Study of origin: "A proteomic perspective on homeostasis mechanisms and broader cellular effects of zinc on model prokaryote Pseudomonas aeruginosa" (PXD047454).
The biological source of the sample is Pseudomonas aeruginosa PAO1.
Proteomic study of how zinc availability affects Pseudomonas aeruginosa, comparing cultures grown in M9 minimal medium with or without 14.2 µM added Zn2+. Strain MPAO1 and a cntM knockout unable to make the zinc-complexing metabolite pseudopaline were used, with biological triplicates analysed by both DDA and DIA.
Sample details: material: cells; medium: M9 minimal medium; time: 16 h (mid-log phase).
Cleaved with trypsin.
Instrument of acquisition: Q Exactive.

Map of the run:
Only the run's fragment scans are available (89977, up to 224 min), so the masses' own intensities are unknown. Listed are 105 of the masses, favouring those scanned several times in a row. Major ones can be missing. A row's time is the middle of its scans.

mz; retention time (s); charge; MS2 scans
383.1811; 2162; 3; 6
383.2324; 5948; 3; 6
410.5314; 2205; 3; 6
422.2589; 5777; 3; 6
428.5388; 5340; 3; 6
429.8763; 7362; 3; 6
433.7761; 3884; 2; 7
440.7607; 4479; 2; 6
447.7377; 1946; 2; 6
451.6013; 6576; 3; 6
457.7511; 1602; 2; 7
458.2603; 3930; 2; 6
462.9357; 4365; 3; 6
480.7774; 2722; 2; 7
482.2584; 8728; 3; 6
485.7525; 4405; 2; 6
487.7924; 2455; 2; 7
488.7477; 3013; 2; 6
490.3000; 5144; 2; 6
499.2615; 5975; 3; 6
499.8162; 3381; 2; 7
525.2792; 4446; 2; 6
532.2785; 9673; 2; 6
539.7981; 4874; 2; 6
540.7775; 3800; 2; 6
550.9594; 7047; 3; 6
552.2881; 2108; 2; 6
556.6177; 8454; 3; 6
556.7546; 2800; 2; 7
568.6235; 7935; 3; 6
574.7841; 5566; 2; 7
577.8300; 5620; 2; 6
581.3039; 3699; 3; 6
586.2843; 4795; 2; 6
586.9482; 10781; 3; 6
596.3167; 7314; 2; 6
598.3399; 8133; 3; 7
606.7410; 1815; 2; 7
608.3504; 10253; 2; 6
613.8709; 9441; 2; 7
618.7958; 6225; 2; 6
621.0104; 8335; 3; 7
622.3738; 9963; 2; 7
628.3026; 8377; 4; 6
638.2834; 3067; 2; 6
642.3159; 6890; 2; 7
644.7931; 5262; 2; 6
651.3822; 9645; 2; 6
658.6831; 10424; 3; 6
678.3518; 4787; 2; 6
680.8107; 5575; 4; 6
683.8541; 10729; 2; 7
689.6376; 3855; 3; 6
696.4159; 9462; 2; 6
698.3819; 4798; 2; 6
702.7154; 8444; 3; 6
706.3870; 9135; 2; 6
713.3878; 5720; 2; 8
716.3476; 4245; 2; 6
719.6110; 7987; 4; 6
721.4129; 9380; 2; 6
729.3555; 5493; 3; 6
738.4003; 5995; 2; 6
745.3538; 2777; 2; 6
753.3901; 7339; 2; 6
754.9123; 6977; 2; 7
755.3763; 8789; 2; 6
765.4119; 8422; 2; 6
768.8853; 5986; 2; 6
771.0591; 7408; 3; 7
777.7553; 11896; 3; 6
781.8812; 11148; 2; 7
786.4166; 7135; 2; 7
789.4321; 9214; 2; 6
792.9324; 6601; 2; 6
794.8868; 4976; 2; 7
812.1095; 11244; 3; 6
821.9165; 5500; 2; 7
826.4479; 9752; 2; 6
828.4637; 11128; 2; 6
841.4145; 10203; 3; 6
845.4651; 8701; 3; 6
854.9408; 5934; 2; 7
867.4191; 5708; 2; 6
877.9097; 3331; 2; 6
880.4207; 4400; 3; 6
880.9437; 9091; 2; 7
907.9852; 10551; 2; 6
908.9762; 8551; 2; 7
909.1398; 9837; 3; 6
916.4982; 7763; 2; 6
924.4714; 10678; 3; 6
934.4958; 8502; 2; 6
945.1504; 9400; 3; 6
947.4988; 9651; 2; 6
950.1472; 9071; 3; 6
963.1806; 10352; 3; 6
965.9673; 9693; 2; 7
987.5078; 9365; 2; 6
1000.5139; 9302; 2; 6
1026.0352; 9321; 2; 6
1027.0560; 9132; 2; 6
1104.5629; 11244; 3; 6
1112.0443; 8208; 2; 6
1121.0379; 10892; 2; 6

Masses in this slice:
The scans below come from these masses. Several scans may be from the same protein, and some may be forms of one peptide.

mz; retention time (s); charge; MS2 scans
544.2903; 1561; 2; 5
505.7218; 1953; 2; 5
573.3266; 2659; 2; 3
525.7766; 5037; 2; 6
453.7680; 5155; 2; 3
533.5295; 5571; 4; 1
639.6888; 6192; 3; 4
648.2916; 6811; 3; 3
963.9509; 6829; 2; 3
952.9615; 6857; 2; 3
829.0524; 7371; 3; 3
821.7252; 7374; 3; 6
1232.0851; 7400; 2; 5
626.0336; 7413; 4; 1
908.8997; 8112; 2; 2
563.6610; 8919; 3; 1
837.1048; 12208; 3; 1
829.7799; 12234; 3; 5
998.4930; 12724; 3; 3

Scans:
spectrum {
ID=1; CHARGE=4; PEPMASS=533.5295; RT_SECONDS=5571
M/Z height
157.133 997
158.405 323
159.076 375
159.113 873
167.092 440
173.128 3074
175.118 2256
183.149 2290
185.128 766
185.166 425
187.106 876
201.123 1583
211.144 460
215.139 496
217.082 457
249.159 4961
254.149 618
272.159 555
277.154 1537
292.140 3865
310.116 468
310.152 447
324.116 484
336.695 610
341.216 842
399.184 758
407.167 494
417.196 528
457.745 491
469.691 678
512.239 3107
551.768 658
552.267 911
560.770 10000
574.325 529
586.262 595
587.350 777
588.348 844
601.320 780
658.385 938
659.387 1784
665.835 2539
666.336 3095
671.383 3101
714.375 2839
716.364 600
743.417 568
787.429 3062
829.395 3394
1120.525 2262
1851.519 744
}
Peak identities: -
Best hit: no reliable match

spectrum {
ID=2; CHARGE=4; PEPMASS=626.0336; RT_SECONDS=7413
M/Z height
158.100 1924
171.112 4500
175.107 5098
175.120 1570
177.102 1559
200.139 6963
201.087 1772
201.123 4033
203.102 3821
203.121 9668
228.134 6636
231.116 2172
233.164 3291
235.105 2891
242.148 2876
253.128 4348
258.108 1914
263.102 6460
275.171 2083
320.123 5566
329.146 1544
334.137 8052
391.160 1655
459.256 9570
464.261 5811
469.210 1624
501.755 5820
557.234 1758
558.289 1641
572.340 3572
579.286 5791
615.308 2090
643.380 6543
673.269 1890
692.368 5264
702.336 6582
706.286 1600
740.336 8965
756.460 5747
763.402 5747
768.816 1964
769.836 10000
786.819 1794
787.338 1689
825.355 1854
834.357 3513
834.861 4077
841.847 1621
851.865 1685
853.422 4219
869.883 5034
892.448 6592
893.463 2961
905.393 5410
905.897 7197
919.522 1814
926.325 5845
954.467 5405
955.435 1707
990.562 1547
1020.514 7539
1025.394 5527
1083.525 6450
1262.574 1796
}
Peak identities: 769.84 = y17 2+, 905.90 = y20 2+ 13C, 702.34 = y8, 905.39 = y20 2+, 175.11 = a2, 869.88 = y19 2+, 834.86 = y18 2+ 13C, 203.10 = b2, 834.36 = y18 2+, 615.31 = y7, 275.17 = y3, 825.36 = y18-H2O 2+, 558.29 = y6
Best hit: TTGFDAVAAEGGSAAVEQVSGPADAGK plus a calcium ion in place of two protons (+37.947 Da), site not determined
Probability: 40%
Not ruled out: none of these 60%
Protein: Electron transfer flavoprotein subunit alpha (etfA, Q9HZP7), if the peptide is right

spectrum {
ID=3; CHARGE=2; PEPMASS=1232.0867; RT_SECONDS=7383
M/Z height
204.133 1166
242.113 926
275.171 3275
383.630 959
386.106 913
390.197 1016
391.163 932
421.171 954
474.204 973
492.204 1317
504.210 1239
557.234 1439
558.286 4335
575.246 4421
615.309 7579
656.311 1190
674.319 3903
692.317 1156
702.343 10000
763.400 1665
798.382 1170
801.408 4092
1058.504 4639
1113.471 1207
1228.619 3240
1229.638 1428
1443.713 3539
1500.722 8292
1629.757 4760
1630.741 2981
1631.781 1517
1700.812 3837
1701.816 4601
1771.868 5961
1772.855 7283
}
Peak identities: 702.34 = y8, 1500.72 = y17, 615.31 = y7, 1771.87 = y20, 1629.76 = y18, 1058.50 = y11, 1701.82 = y19 13C, 575.25 = b6-H2O, 558.29 = y6, 801.41 = y9, 674.32 = b7-H2O, 1700.81 = y19, 1443.71 = y16, 275.17 = y3, 1228.62 = y13, 504.21 = b5-H2O, 204.13 = y2, 692.32 = b7, 390.20 = y4, 421.17 = internal TGFD, 391.16 = internal GFDA, 242.11 = b3-H2O
Best hit: TTGFDAVAAEGGSAAVEQVSGPADAGK
Probability: 99%
Protein: Electron transfer flavoprotein subunit alpha (etfA, Q9HZP7)

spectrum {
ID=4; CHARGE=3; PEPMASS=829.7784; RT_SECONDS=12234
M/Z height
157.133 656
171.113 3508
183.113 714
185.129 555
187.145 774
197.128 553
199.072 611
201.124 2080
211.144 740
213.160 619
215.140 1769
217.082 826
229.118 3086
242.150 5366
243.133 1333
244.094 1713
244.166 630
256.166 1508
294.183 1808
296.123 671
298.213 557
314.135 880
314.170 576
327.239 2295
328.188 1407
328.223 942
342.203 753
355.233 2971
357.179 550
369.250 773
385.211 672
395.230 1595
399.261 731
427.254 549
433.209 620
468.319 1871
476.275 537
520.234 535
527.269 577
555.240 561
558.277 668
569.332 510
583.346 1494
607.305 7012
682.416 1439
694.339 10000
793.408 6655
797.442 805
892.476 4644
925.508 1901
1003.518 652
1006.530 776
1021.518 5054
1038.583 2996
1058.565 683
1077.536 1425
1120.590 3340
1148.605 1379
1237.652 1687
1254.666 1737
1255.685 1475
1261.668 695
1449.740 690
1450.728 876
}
Peak identities: 694.34 = y6, 607.31 = y5, 793.41 = y7, 242.15 = b3, 1021.52 = y9, 892.48 = y8, 171.11 = b2, 1120.59 = y10, 229.12 = internal LD, 1038.58 = b10, 355.23 = b4, 327.24 = a4, 201.12 = internal IS, 925.51 = b9, 468.32 = b5, 294.18 = y2, 215.14 = internal EI-CO, 1254.67 = b12, 244.09 = internal DQ, 395.23 = y3, 256.17 = internal AAL, 583.35 = b6, 682.42 = b7, 328.19 = internal LDV, 243.13 = internal EI, 314.14 = internal PDT, 217.08 = internal SE, 797.44 = b8, 369.25 = internal AALL, 342.20 = internal LLD, 183.11 = internal IS-H2O, 1449.74 = y13, 296.12 = internal PDT-H2O, 157.13 = internal AL-CO, 1003.52 = y9-H2O, 213.16 = internal IV, 199.07 = internal SE-H2O, 298.21 = internal ALL, 185.13 = internal AL, 357.18 = internal DQI, 427.25 = internal VEVV
Best hit: VAALLDVDQISEIVEVVSPDTFK
Probability: 50%
Not ruled out: VAALLDVDQLSEIVEVVSPDTFK 50%
Protein: Electron transfer flavoprotein subunit alpha (etfA, Q9HZP7)

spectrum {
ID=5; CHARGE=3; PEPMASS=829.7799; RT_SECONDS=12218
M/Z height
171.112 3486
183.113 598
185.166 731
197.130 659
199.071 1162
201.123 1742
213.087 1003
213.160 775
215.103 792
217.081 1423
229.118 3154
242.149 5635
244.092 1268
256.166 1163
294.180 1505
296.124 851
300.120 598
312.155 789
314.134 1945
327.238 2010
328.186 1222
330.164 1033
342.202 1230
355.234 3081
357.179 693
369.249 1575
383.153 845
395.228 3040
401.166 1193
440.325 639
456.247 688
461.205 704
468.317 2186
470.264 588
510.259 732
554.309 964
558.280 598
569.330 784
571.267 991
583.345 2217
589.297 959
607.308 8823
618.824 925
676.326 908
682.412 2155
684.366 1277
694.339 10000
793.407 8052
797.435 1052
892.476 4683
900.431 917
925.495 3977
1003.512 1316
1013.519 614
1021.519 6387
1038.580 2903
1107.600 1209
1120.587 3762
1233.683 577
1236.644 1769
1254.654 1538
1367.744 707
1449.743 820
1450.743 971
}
Peak identities: 694.34 = y6, 607.31 = y5, 793.41 = y7, 1021.52 = y9, 242.15 = b3, 892.48 = y8, 925.50 = b9, 1120.59 = y10, 171.11 = b2, 229.12 = internal LD, 355.23 = b4, 395.23 = y3, 1038.58 = b10, 583.35 = b6, 468.32 = b5, 682.41 = b7, 327.24 = a4, 314.13 = internal PDT, 1236.64 = b12-H2O, 201.12 = internal IS, 369.25 = internal AALL, 1254.65 = b12, 294.18 = y2, 217.08 = internal SE, 1003.51 = y9-H2O, 244.09 = internal DQ, 342.20 = internal LLD, 328.19 = internal LDV, 1107.60 = b11-H2O, 401.17 = internal SPDT, 256.17 = internal AAL, 199.07 = internal SE-H2O, 797.44 = b8, 330.16 = internal ISE, 213.09 = internal PD, 1450.74 = y13 13C, 589.30 = y5-H2O, 676.33 = y6-H2O, 296.12 = internal PDT-H2O, 1449.74 = y13, 215.10 = internal DV, 312.16 = internal ISE-H2O, 213.16 = internal IV, 510.26 = y4, 185.17 = internal IV-CO, 1367.74 = b13, 461.21 = internal PDTF, 357.18 = internal DQI, 456.25 = internal VDQI, 440.33 = a5, 183.11 = internal IS-H2O, 300.12 = internal SPD
Best hit: VAALLDVDQISEIVEVVSPDTFK
Probability: 50%
Not ruled out: VAALLDVDQLSEIVEVVSPDTFK 50%
Protein: Electron transfer flavoprotein subunit alpha (etfA, Q9HZP7)

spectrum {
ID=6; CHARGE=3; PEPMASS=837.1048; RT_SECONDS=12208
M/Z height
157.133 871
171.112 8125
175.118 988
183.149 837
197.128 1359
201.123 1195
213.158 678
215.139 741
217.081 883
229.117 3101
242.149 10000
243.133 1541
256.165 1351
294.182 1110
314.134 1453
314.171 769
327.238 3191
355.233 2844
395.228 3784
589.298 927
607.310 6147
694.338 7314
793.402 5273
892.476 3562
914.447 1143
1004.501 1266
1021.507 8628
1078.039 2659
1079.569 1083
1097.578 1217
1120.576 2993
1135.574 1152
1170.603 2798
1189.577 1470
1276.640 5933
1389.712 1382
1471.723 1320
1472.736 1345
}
Peak identities: 242.15 = b3, 1021.51 = y9, 171.11 = b2, 694.34 = y6, 607.31 = y5, 1276.64 = b12, 793.40 = y7, 395.23 = y3, 892.48 = y8, 327.24 = a4, 229.12 = internal LD, 1120.58 = y10, 355.23 = b4, 1078.04 = y19 2+, 314.13 = internal PDT, 1389.71 = b13, 256.17 = internal AAL, 1472.74 = y13 13C, 1471.72 = y13, 1004.50 = y9-NH3, 201.12 = internal IS, 914.45 = y16 2+, 294.18 = y2, 589.30 = y5-H2O, 217.08 = internal DT, 213.16 = internal IV
Best hit: VAALLDVDQISEIVEVVSPDTFK plus a sodium ion in place of a proton (+21.982 Da), site not determined
Probability: 45%
Not ruled out: VAALLDVDQLSEIVEVVSPDTFK plus a sodium ion in place of a proton (+21.982 Da), site not determined 45%
Protein: Electron transfer flavoprotein subunit alpha (etfA, Q9HZP7)

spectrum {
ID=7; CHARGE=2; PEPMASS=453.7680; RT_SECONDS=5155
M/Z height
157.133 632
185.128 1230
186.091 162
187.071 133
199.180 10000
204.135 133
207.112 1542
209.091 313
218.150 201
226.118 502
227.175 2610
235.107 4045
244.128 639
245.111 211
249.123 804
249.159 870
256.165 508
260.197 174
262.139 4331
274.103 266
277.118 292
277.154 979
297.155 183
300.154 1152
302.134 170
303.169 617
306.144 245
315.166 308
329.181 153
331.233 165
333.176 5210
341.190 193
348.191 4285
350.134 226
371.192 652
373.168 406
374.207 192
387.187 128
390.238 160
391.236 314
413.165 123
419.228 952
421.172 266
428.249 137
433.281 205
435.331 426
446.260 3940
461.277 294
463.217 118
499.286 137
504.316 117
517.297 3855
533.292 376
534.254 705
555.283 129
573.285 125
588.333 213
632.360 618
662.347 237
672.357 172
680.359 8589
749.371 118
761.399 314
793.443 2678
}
Peak identities: 199.18 = a2, 680.36 = y6, 333.18 = y3, 262.14 = y2, 348.19 = internal LYA, 235.11 = internal YA, 446.26 = y4, 517.30 = y5, 793.44 = y7, 227.18 = b2, 207.11 = internal YA-CO, 185.13 = internal AL, 300.15 = internal LAD, 277.15 = internal LY, 419.23 = internal YALA, 249.16 = internal LY-CO, 371.19 = internal ALAD, 244.13 = y2-H2O, 157.13 = internal AL-CO, 256.17 = internal ALA, 315.17 = y3-H2O, 461.28 = b4, 662.35 = y6-H2O, 245.11 = y2-NH3, 433.28 = a4, 390.24 = b3, 428.25 = y4-H2O, 499.29 = y5-H2O, 187.07 = internal AD
Best hit: ILYALADK
Probability: 99%
Protein: Electron transfer flavoprotein subunit alpha (etfA, Q9HZP7)
Likely also present: FEVSDAIK/2 at m/z 454.74, with 260.20 = y2, 277.12 = b2, 331.23 = y3, 463.22 = b4, 533.29 = y5, 632.36 = y6, 761.40 = y7

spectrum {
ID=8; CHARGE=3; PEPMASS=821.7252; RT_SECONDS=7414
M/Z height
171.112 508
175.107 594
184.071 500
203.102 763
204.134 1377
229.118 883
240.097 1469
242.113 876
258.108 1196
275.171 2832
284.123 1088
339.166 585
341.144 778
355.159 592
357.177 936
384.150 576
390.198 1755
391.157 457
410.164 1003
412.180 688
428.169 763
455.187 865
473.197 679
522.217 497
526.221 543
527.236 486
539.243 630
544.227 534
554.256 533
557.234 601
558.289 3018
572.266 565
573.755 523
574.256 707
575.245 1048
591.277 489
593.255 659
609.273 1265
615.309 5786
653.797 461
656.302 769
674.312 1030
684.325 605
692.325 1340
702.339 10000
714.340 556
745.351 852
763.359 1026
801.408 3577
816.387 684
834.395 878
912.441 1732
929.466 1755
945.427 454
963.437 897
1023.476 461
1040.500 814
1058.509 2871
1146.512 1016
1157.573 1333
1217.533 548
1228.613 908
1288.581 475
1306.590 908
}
The same neutral mass as scan 3, in a different charge state. The peaks in common include that scan's y3, y4, y6, y7, y8, y9, y11 and y13.
Peak identities: 702.34 = y8, 615.31 = y7, 801.41 = y9, 558.29 = y6, 1058.51 = y11, 275.17 = y3, 390.20 = y4, 929.47 = y10, 912.44 = y10-NH3, 240.10 = internal EQ-H2O, 204.13 = y2, 692.33 = b7, 1157.57 = y12, 258.11 = internal EQ, 284.12 = internal PAD, 575.25 = b6-H2O, 674.31 = b7-H2O, 763.36 = b8, 1146.51 = b13-H2O, 357.18 = internal VEQ, 1228.61 = y13, 1306.59 = b15, 963.44 = b10, 229.12 = internal VE, 834.40 = b9, 242.11 = b3-H2O, 745.35 = b8-H2O, 1040.50 = y11-H2O, 341.14 = internal GPAD, 203.10 = b2, 412.18 = internal PADAG, 816.39 = b9-H2O, 593.26 = b6, 684.33 = y8-H2O, 175.11 = a2, 355.16 = internal PADA, 339.17 = internal VEQ-H2O, 1217.53 = b14-H2O, 171.11 = internal AV, 522.22 = b5, 1288.58 = b15-H2O, 945.43 = b10-H2O
Best hit: TTGFDAVAAEGGSAAVEQVSGPADAGK
Probability: 99%
Protein: Electron transfer flavoprotein subunit alpha (etfA, Q9HZP7)

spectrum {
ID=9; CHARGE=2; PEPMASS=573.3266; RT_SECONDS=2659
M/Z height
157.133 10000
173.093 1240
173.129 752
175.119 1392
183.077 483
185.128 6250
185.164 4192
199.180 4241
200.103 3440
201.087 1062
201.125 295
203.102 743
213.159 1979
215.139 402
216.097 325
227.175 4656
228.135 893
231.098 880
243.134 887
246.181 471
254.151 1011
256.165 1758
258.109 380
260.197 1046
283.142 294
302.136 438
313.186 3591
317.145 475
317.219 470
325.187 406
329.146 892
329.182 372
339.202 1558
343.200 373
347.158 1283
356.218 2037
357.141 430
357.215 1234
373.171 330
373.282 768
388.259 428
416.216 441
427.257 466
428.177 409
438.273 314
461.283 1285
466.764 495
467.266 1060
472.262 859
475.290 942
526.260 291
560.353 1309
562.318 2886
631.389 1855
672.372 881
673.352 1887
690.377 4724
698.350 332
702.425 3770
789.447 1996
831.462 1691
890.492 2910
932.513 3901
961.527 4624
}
Peak identities: 157.13 = a2, 185.13 = b2, 690.38 = y7, 961.53 = y10, 890.49 = y9, 562.32 = y6, 789.45 = y8, 673.35 = y7-NH3, 256.17 = b3, 339.20 = b4-H2O, 173.09 = internal AT, 357.22 = b4, 475.29 = y5, 228.14 = internal VQ, 672.37 = y7-H2O, 472.26 = y10-H2O 2+, 173.13 = internal TV-CO, 317.15 = internal SSAA, 246.18 = y2, 317.22 = y3, 416.22 = internal TVQS, 388.26 = y4, 329.18 = internal TVQ, 216.10 = internal QS, 438.27 = b5-H2O, 201.13 = internal TV
Best hit: AIATVQSSAAVK
Probability: 90%
Protein: Electron transfer flavoprotein subunit alpha (etfA, Q9HZP7)

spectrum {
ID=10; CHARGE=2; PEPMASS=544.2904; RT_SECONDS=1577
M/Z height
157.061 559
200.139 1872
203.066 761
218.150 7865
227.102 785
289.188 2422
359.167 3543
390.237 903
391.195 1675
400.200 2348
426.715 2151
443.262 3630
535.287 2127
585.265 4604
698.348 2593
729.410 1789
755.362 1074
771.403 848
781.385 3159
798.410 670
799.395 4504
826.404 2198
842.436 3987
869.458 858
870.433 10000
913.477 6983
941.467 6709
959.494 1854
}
Peak identities: 870.43 = b8, 218.15 = y2, 913.48 = a9, 941.47 = b9, 585.27 = b5, 799.40 = b7, 842.44 = a8, 443.26 = y8 2+, 359.17 = b3, 781.39 = b7-H2O, 698.35 = b6, 289.19 = y3, 400.20 = b7 2+, 426.72 = b8-H2O 2+, 535.29 = precursor-H2O 2+, 200.14 = y2-H2O, 729.41 = y7, 391.20 = b7-H2O 2+, 390.24 = y4, 771.40 = a7, 227.10 = internal PE, 203.07 = b2
Best hit: SDRPELTAAK
Probability: 99%
Protein: Electron transfer flavoprotein subunit alpha (etfA, Q9HZP7)

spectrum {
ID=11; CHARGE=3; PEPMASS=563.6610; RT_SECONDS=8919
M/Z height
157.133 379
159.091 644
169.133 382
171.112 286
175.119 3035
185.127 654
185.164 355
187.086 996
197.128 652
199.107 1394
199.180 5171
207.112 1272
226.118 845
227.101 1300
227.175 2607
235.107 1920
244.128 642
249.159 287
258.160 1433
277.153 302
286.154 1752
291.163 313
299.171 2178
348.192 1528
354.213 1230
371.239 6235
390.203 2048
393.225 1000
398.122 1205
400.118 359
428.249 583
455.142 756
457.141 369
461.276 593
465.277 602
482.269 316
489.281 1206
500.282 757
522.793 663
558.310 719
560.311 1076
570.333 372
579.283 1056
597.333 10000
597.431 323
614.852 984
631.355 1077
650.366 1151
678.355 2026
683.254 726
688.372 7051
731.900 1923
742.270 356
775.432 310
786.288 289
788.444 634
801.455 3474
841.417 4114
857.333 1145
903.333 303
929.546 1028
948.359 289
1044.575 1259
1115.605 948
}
Relative to scan 7, this peptide measures about 782.44 Da heavier. Shared peaks include scan 7's b2 and b4. Shifted by that mass: scan 7's y2 to 1044.58 (y11 here), y3 to 1115.61 (y12 here).
Peak identities: 688.37 = y8, 199.18 = a2, 801.46 = y9, 175.12 = y1, 227.18 = b2, 299.17 = internal GAAV, 390.20 = y4, 731.90 = y15 2+, 235.11 = internal YA, 348.19 = internal LYA, 207.11 = internal YA-CO, 1044.58 = y11, 489.28 = y5, 650.37 = y14 2+, 631.36 = y7, 560.31 = y6, 929.55 = y10, 614.85 = y13 2+, 1115.61 = y12, 558.31 = y12 2+, 522.79 = y11 2+, 185.13 = internal AL, 244.13 = internal DK, 788.44 = y16 2+, 465.28 = y10 2+, 461.28 = b4, 428.25 = internal LADK, 157.13 = internal AL-CO, 277.15 = internal LY, 249.16 = internal LY-CO, 171.11 = internal LG
Best hit: ILYALADKLGAAVGASR
Probability: 99%
Protein: Electron transfer flavoprotein subunit alpha (etfA, Q9HZP7)
Likely also present: VWYVADAFR/2 at m/z 563.79, with 286.15 = b2, 393.23 = y3, 579.28 = y5, 678.36 = y6, 841.42 = y7

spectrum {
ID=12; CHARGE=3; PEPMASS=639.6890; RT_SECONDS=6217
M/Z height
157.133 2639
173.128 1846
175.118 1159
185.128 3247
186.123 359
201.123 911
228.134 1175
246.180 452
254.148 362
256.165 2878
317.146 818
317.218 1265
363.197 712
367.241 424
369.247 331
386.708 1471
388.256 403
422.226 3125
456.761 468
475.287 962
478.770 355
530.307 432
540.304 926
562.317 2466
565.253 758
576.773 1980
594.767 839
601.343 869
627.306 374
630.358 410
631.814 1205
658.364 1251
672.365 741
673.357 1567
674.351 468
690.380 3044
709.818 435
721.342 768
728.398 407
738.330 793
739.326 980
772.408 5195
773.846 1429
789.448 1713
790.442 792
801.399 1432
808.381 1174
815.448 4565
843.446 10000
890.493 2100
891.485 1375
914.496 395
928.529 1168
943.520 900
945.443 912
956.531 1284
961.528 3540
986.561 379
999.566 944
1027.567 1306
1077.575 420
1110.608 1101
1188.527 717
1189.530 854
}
Relative to scan 9, the neutral mass is about 771.41 Da heavier. Recurring here: scan 9's y3, y4, y5, y6, y7, y8, y9 and y10. Shifted by that mass: scan 9's b2 to 956.53 (b9 here), b3 to 1027.57 (b10 here).
Peak identities: 843.45 = b8, 772.41 = b7, 815.45 = a8, 961.53 = y10, 422.23 = b8 2+, 690.38 = y7, 562.32 = y6, 890.49 = y9, 173.13 = internal TV-CO, 789.45 = y8, 673.36 = y7-NH3, 386.71 = b7 2+, 1027.57 = b10, 956.53 = b9, 317.22 = y3, 658.36 = b6, 228.13 = internal VQ, 928.53 = a9, 175.12 = b3-H2O 2+, 1110.61 = b11-H2O, 475.29 = y5, 999.57 = a10, 201.12 = internal TV, 943.52 = y10-H2O, 601.34 = b5, 317.15 = internal SSAA, 672.37 = y7-H2O, 246.18 = y2, 530.31 = b4, 367.24 = b3, 388.26 = y4, 478.77 = b9 2+
Best hit: RPIYAGNAIATVQSSAAVK
Probability: 99%
Protein: Electron transfer flavoprotein subunit alpha (etfA, Q9HZP7)
Likely also present: ALAIAGVMGGEHSGVSDSTR/3 at m/z 638.98, with 185.13 = b2, 256.17 = b3, 363.20 = y3, 369.25 = b4, 565.25 = y5, 721.34 = y7, 808.38 = y8, 945.44 = y9, 1188.53 = y12

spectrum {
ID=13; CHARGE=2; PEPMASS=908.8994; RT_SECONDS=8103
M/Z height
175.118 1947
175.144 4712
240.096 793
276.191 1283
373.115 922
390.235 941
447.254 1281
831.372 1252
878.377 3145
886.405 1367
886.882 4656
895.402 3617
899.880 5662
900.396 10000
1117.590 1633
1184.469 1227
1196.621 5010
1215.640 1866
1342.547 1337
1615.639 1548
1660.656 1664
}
Peak identities: -
Best hit: no peptide assigned

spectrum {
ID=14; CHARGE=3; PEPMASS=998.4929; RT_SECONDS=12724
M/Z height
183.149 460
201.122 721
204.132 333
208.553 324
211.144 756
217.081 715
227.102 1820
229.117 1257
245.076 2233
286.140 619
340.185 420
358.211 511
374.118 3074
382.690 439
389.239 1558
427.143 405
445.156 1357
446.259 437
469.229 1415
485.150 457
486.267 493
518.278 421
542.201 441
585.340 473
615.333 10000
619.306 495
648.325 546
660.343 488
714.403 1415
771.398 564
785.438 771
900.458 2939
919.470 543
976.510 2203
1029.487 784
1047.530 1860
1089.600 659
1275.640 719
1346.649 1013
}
Peak identities: 615.33 = y5, 374.12 = b3, 900.46 = y8, 245.08 = b2, 1047.53 = y9, 227.10 = internal PE, 389.24 = y3, 469.23 = internal PELE, 714.40 = y6, 445.16 = b4, 229.12 = internal DL, 1029.49 = b9, 785.44 = y7, 211.14 = internal PI, 201.12 = internal DL-CO, 1275.64 = y11, 217.08 = a2, 286.14 = internal VAD, 771.40 = y14-NH3 2+, 358.21 = internal PIF, 486.27 = internal PIFQ, 585.34 = internal PIFQV, 183.15 = internal PI-CO, 542.20 = b5, 518.28 = y4, 340.19 = internal PEL, 427.14 = b4-H2O
Best hit: DEEAPIFQVADYGLVADLFDAVPELEK
Probability: 99%
Protein: Electron transfer flavoprotein subunit alpha (etfA, Q9HZP7)

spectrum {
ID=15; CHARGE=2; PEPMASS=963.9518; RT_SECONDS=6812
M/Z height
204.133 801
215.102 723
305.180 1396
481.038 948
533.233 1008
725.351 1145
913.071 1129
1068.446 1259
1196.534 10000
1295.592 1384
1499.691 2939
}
Peak identities: 1196.53 = y11, 1499.69 = y14, 305.18 = y3, 1295.59 = y12, 204.13 = y2, 215.10 = internal VD
Best hit: AAVDAGFVPNDMQVGQTGK + a sodium ion in place of a proton (+21.982 Da) (site open)
Probability: 40%
Not ruled out: none of these 60%
Protein: Electron transfer flavoprotein subunit alpha (etfA, Q9HZP7), if the peptide is right

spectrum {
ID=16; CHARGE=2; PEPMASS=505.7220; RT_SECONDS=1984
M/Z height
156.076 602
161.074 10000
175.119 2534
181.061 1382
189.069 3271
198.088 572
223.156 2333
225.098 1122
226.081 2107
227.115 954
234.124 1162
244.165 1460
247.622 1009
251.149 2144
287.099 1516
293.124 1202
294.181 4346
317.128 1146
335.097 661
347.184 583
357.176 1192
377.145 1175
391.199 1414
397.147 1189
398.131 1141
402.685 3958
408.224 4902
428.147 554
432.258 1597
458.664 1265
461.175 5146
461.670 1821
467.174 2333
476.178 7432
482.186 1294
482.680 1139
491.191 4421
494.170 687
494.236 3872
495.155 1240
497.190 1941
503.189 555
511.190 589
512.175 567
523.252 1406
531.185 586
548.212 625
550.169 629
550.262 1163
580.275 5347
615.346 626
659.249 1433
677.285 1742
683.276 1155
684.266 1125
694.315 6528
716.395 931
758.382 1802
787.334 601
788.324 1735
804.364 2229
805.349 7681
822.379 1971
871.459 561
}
Peak identities: 161.07 = a2, 805.35 = y7-NH3, 694.32 = y6, 580.28 = y5, 408.22 = y3, 294.18 = y2, 402.69 = y7-H2O 2+, 189.07 = b2, 804.36 = y7-H2O, 822.38 = y7, 677.29 = y6-NH3, 287.10 = internal NGD, 391.20 = y3-NH3, 523.25 = y4, 377.15 = internal DNF, 317.13 = b3
Best hit: GMQNGDNFK
Probability: 99%
Protein: Electron transfer flavoprotein subunit alpha (etfA, Q9HZP7)

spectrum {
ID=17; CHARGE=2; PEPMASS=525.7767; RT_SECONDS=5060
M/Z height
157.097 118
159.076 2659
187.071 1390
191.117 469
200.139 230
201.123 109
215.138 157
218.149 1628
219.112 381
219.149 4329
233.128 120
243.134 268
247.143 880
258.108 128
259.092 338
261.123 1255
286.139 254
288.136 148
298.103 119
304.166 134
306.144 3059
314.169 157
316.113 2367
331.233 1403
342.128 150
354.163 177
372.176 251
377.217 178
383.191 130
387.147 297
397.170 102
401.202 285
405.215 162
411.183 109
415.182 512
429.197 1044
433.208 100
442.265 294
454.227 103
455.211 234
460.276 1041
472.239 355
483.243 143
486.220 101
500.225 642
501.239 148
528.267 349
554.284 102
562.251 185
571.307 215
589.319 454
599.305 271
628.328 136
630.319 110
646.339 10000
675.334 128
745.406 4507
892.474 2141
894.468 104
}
Peak identities: 646.34 = y6, 745.41 = y7, 219.15 = internal FV-CO, 306.14 = b3, 159.08 = b2, 316.11 = internal GEE, 892.47 = y8, 218.15 = y2, 331.23 = y3, 187.07 = internal GE, 429.20 = internal GEEL, 460.28 = y4, 247.14 = internal FV, 415.18 = internal VGEE, 191.12 = internal AF-CO, 589.32 = y5, 219.11 = internal AF, 259.09 = internal EE, 442.27 = y4-H2O, 243.13 = internal EL, 286.14 = internal VGE, 372.18 = internal EEL, 200.14 = y2-H2O, 571.31 = y5-H2O, 377.22 = a4, 354.16 = internal EEL-H2O, 405.22 = b4, 314.17 = internal ELA, 215.14 = internal EL-CO, 288.14 = b3-H2O, 628.33 = y6-H2O, 304.17 = internal FVG, 298.10 = internal GEE-H2O, 157.10 = internal VG, 201.12 = y2-NH3, 433.21 = internal FVGE
Best hit: SAFVGEELAK
Probability: 99%
Protein: Electron transfer flavoprotein subunit alpha (etfA, Q9HZP7)

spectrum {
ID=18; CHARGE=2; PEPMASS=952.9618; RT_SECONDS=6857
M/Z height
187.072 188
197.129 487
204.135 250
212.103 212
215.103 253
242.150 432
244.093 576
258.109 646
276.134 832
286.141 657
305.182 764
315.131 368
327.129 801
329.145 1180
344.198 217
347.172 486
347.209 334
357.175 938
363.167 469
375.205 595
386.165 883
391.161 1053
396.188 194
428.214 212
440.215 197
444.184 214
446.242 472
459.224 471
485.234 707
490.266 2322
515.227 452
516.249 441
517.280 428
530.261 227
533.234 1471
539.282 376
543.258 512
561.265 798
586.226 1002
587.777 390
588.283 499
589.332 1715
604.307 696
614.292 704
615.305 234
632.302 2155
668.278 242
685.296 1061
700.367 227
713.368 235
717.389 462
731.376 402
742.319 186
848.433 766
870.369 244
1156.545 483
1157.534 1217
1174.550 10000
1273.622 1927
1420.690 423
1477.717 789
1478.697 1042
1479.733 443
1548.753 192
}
Peak identities: 1174.55 = y11, 490.27 = y5, 632.30 = b7, 1273.62 = y12, 589.33 = y6, 1157.53 = y11-NH3, 685.30 = internal PNDMQV, 391.16 = internal DAGF, 586.23 = internal PNDMQ, 357.18 = b4, 276.13 = internal AGF, 327.13 = internal PND, 1477.72 = y14, 848.43 = y8, 305.18 = y3, 485.23 = b6, 614.29 = b7-H2O, 604.31 = a7, 286.14 = internal AVD, 375.21 = internal AGFV, 244.09 = internal DAG, 588.28 = y11 2+ 13C, 197.13 = internal VP, 1156.55 = y11-H2O, 717.39 = y7, 242.15 = b3, 1420.69 = y13, 731.38 = b8, 587.78 = y11 2+, 215.10 = internal VD, 204.14 = y2, 713.37 = b8-H2O, 700.37 = y7-NH3, 344.20 = internal FVP, 212.10 = internal PN, 428.21 = b5, 1548.75 = y15, 187.07 = internal DA
Best hit: AAVDAGFVPNDMQVGQTGK
Probability: 99%
Protein: Electron transfer flavoprotein subunit alpha (etfA, Q9HZP7)

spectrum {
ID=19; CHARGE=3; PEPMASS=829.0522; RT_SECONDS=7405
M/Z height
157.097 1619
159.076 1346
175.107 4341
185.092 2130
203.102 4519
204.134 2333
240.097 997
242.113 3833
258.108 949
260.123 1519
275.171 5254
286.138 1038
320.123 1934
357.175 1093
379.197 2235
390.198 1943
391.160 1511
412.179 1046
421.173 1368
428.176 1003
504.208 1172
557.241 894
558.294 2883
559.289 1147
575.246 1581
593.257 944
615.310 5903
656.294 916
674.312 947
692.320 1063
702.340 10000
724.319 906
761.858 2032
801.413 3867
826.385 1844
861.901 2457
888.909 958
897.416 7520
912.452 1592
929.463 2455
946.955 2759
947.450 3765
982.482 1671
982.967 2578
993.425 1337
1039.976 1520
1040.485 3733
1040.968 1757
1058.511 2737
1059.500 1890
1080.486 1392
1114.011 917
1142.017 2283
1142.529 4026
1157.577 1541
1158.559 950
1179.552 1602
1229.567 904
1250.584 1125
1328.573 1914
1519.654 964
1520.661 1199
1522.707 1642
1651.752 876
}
Peak identities: -
Best hit: not identified

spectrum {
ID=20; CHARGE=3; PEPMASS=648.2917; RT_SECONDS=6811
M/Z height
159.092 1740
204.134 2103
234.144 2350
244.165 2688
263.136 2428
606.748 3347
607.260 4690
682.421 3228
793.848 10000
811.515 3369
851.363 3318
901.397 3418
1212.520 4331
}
Peak identities: 793.85 = y15 2+, 606.75 = y11 2+, 851.36 = y16 2+, 204.13 = y2
Best hit: AAVDAGFVPNDMQVGQTGK with a calcium ion in place of two protons (+37.947 Da) (unlocalised)
Probability: 40%
Not ruled out: none of these 60%
Protein: Electron transfer flavoprotein subunit alpha (etfA, Q9HZP7), if the peptide is right

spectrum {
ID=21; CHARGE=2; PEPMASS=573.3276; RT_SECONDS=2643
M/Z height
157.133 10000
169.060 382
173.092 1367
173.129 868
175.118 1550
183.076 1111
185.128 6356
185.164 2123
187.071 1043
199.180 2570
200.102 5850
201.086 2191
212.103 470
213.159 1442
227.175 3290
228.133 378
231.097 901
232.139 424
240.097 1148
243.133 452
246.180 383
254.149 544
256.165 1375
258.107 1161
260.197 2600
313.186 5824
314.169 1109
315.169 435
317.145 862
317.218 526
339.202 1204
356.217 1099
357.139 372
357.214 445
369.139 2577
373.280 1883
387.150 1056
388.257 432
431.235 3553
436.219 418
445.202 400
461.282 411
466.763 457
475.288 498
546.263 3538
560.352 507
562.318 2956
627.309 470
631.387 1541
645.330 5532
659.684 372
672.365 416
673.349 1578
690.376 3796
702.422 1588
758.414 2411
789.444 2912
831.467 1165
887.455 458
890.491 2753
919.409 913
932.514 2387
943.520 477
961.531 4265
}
The same precursor as scan 9 and at about the same time. Recurring here: that scan's y3, y4, y5, y6, y7, y8, y9 and y10.
Peak identities: 157.13 = a2, 185.13 = b2, 961.53 = y10, 690.38 = y7, 562.32 = y6, 789.44 = y8, 890.49 = y9, 673.35 = y7-NH3, 256.17 = b3, 339.20 = b4-H2O, 317.15 = internal SSAA, 317.22 = y3, 475.29 = y5, 943.52 = y10-H2O, 357.21 = b4, 388.26 = y4, 672.37 = y7-H2O, 246.18 = y2
Best hit: AIATVQSSAAVK
Probability: 99%
Protein: Electron transfer flavoprotein subunit alpha (etfA, Q9HZP7)

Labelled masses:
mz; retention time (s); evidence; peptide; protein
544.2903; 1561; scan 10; SDRPELTAAK; etfA
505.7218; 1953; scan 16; GMQNGDNFK; etfA
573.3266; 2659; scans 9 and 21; AIATVQSSAAVK; etfA
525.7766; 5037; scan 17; SAFVGEELAK; etfA
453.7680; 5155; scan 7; ILYALADK; etfA
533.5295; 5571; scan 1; unknown; -
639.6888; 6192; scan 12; RPIYAGNAIATVQSSAAVK; etfA
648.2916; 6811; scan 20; AAVDAGFVPNDMQVGQTGK plus a calcium ion in place of two protons (+37.947 Da), site not determined (only a guess); etfA, if the peptide is right
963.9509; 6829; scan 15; AAVDAGFVPNDMQVGQTGK with a sodium ion in place of a proton (+21.982 Da); the site is not settled (only a guess); etfA, if the peptide is right
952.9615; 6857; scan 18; AAVDAGFVPNDMQVGQTGK; etfA
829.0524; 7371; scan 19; unknown; -
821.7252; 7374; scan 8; TTGFDAVAAEGGSAAVEQVSGPADAGK; etfA
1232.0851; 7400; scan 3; TTGFDAVAAEGGSAAVEQVSGPADAGK; etfA
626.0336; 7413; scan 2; TTGFDAVAAEGGSAAVEQVSGPADAGK and a calcium ion in place of two protons (+37.947 Da), position not fixed by the fragments (only a guess); etfA, if the peptide is right
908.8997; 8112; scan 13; unknown; -
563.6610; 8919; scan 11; ILYALADKLGAAVGASR; etfA
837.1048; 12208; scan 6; VAALLDVDQISEIVEVVSPDTFK with a sodium ion in place of a proton (+21.982 Da) (unlocalised) (I or L uncertain); etfA
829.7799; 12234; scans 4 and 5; VAALLDVDQISEIVEVVSPDTFK (I or L uncertain); etfA
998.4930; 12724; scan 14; DEEAPIFQVADYGLVADLFDAVPELEK; etfA

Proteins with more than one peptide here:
- Scans 3, 4, 5, 6, 7, 8, 9, 10, 11, 12, 14, 16, 17, 18 and 21: 11 peptides of Electron transfer flavoprotein subunit alpha (etfA, Q9HZP7). These scans cover residues 102-143, 149-195, 203-247 and 281-307 of its 309 residues. Scans 2, 15 and 20 may belong here too.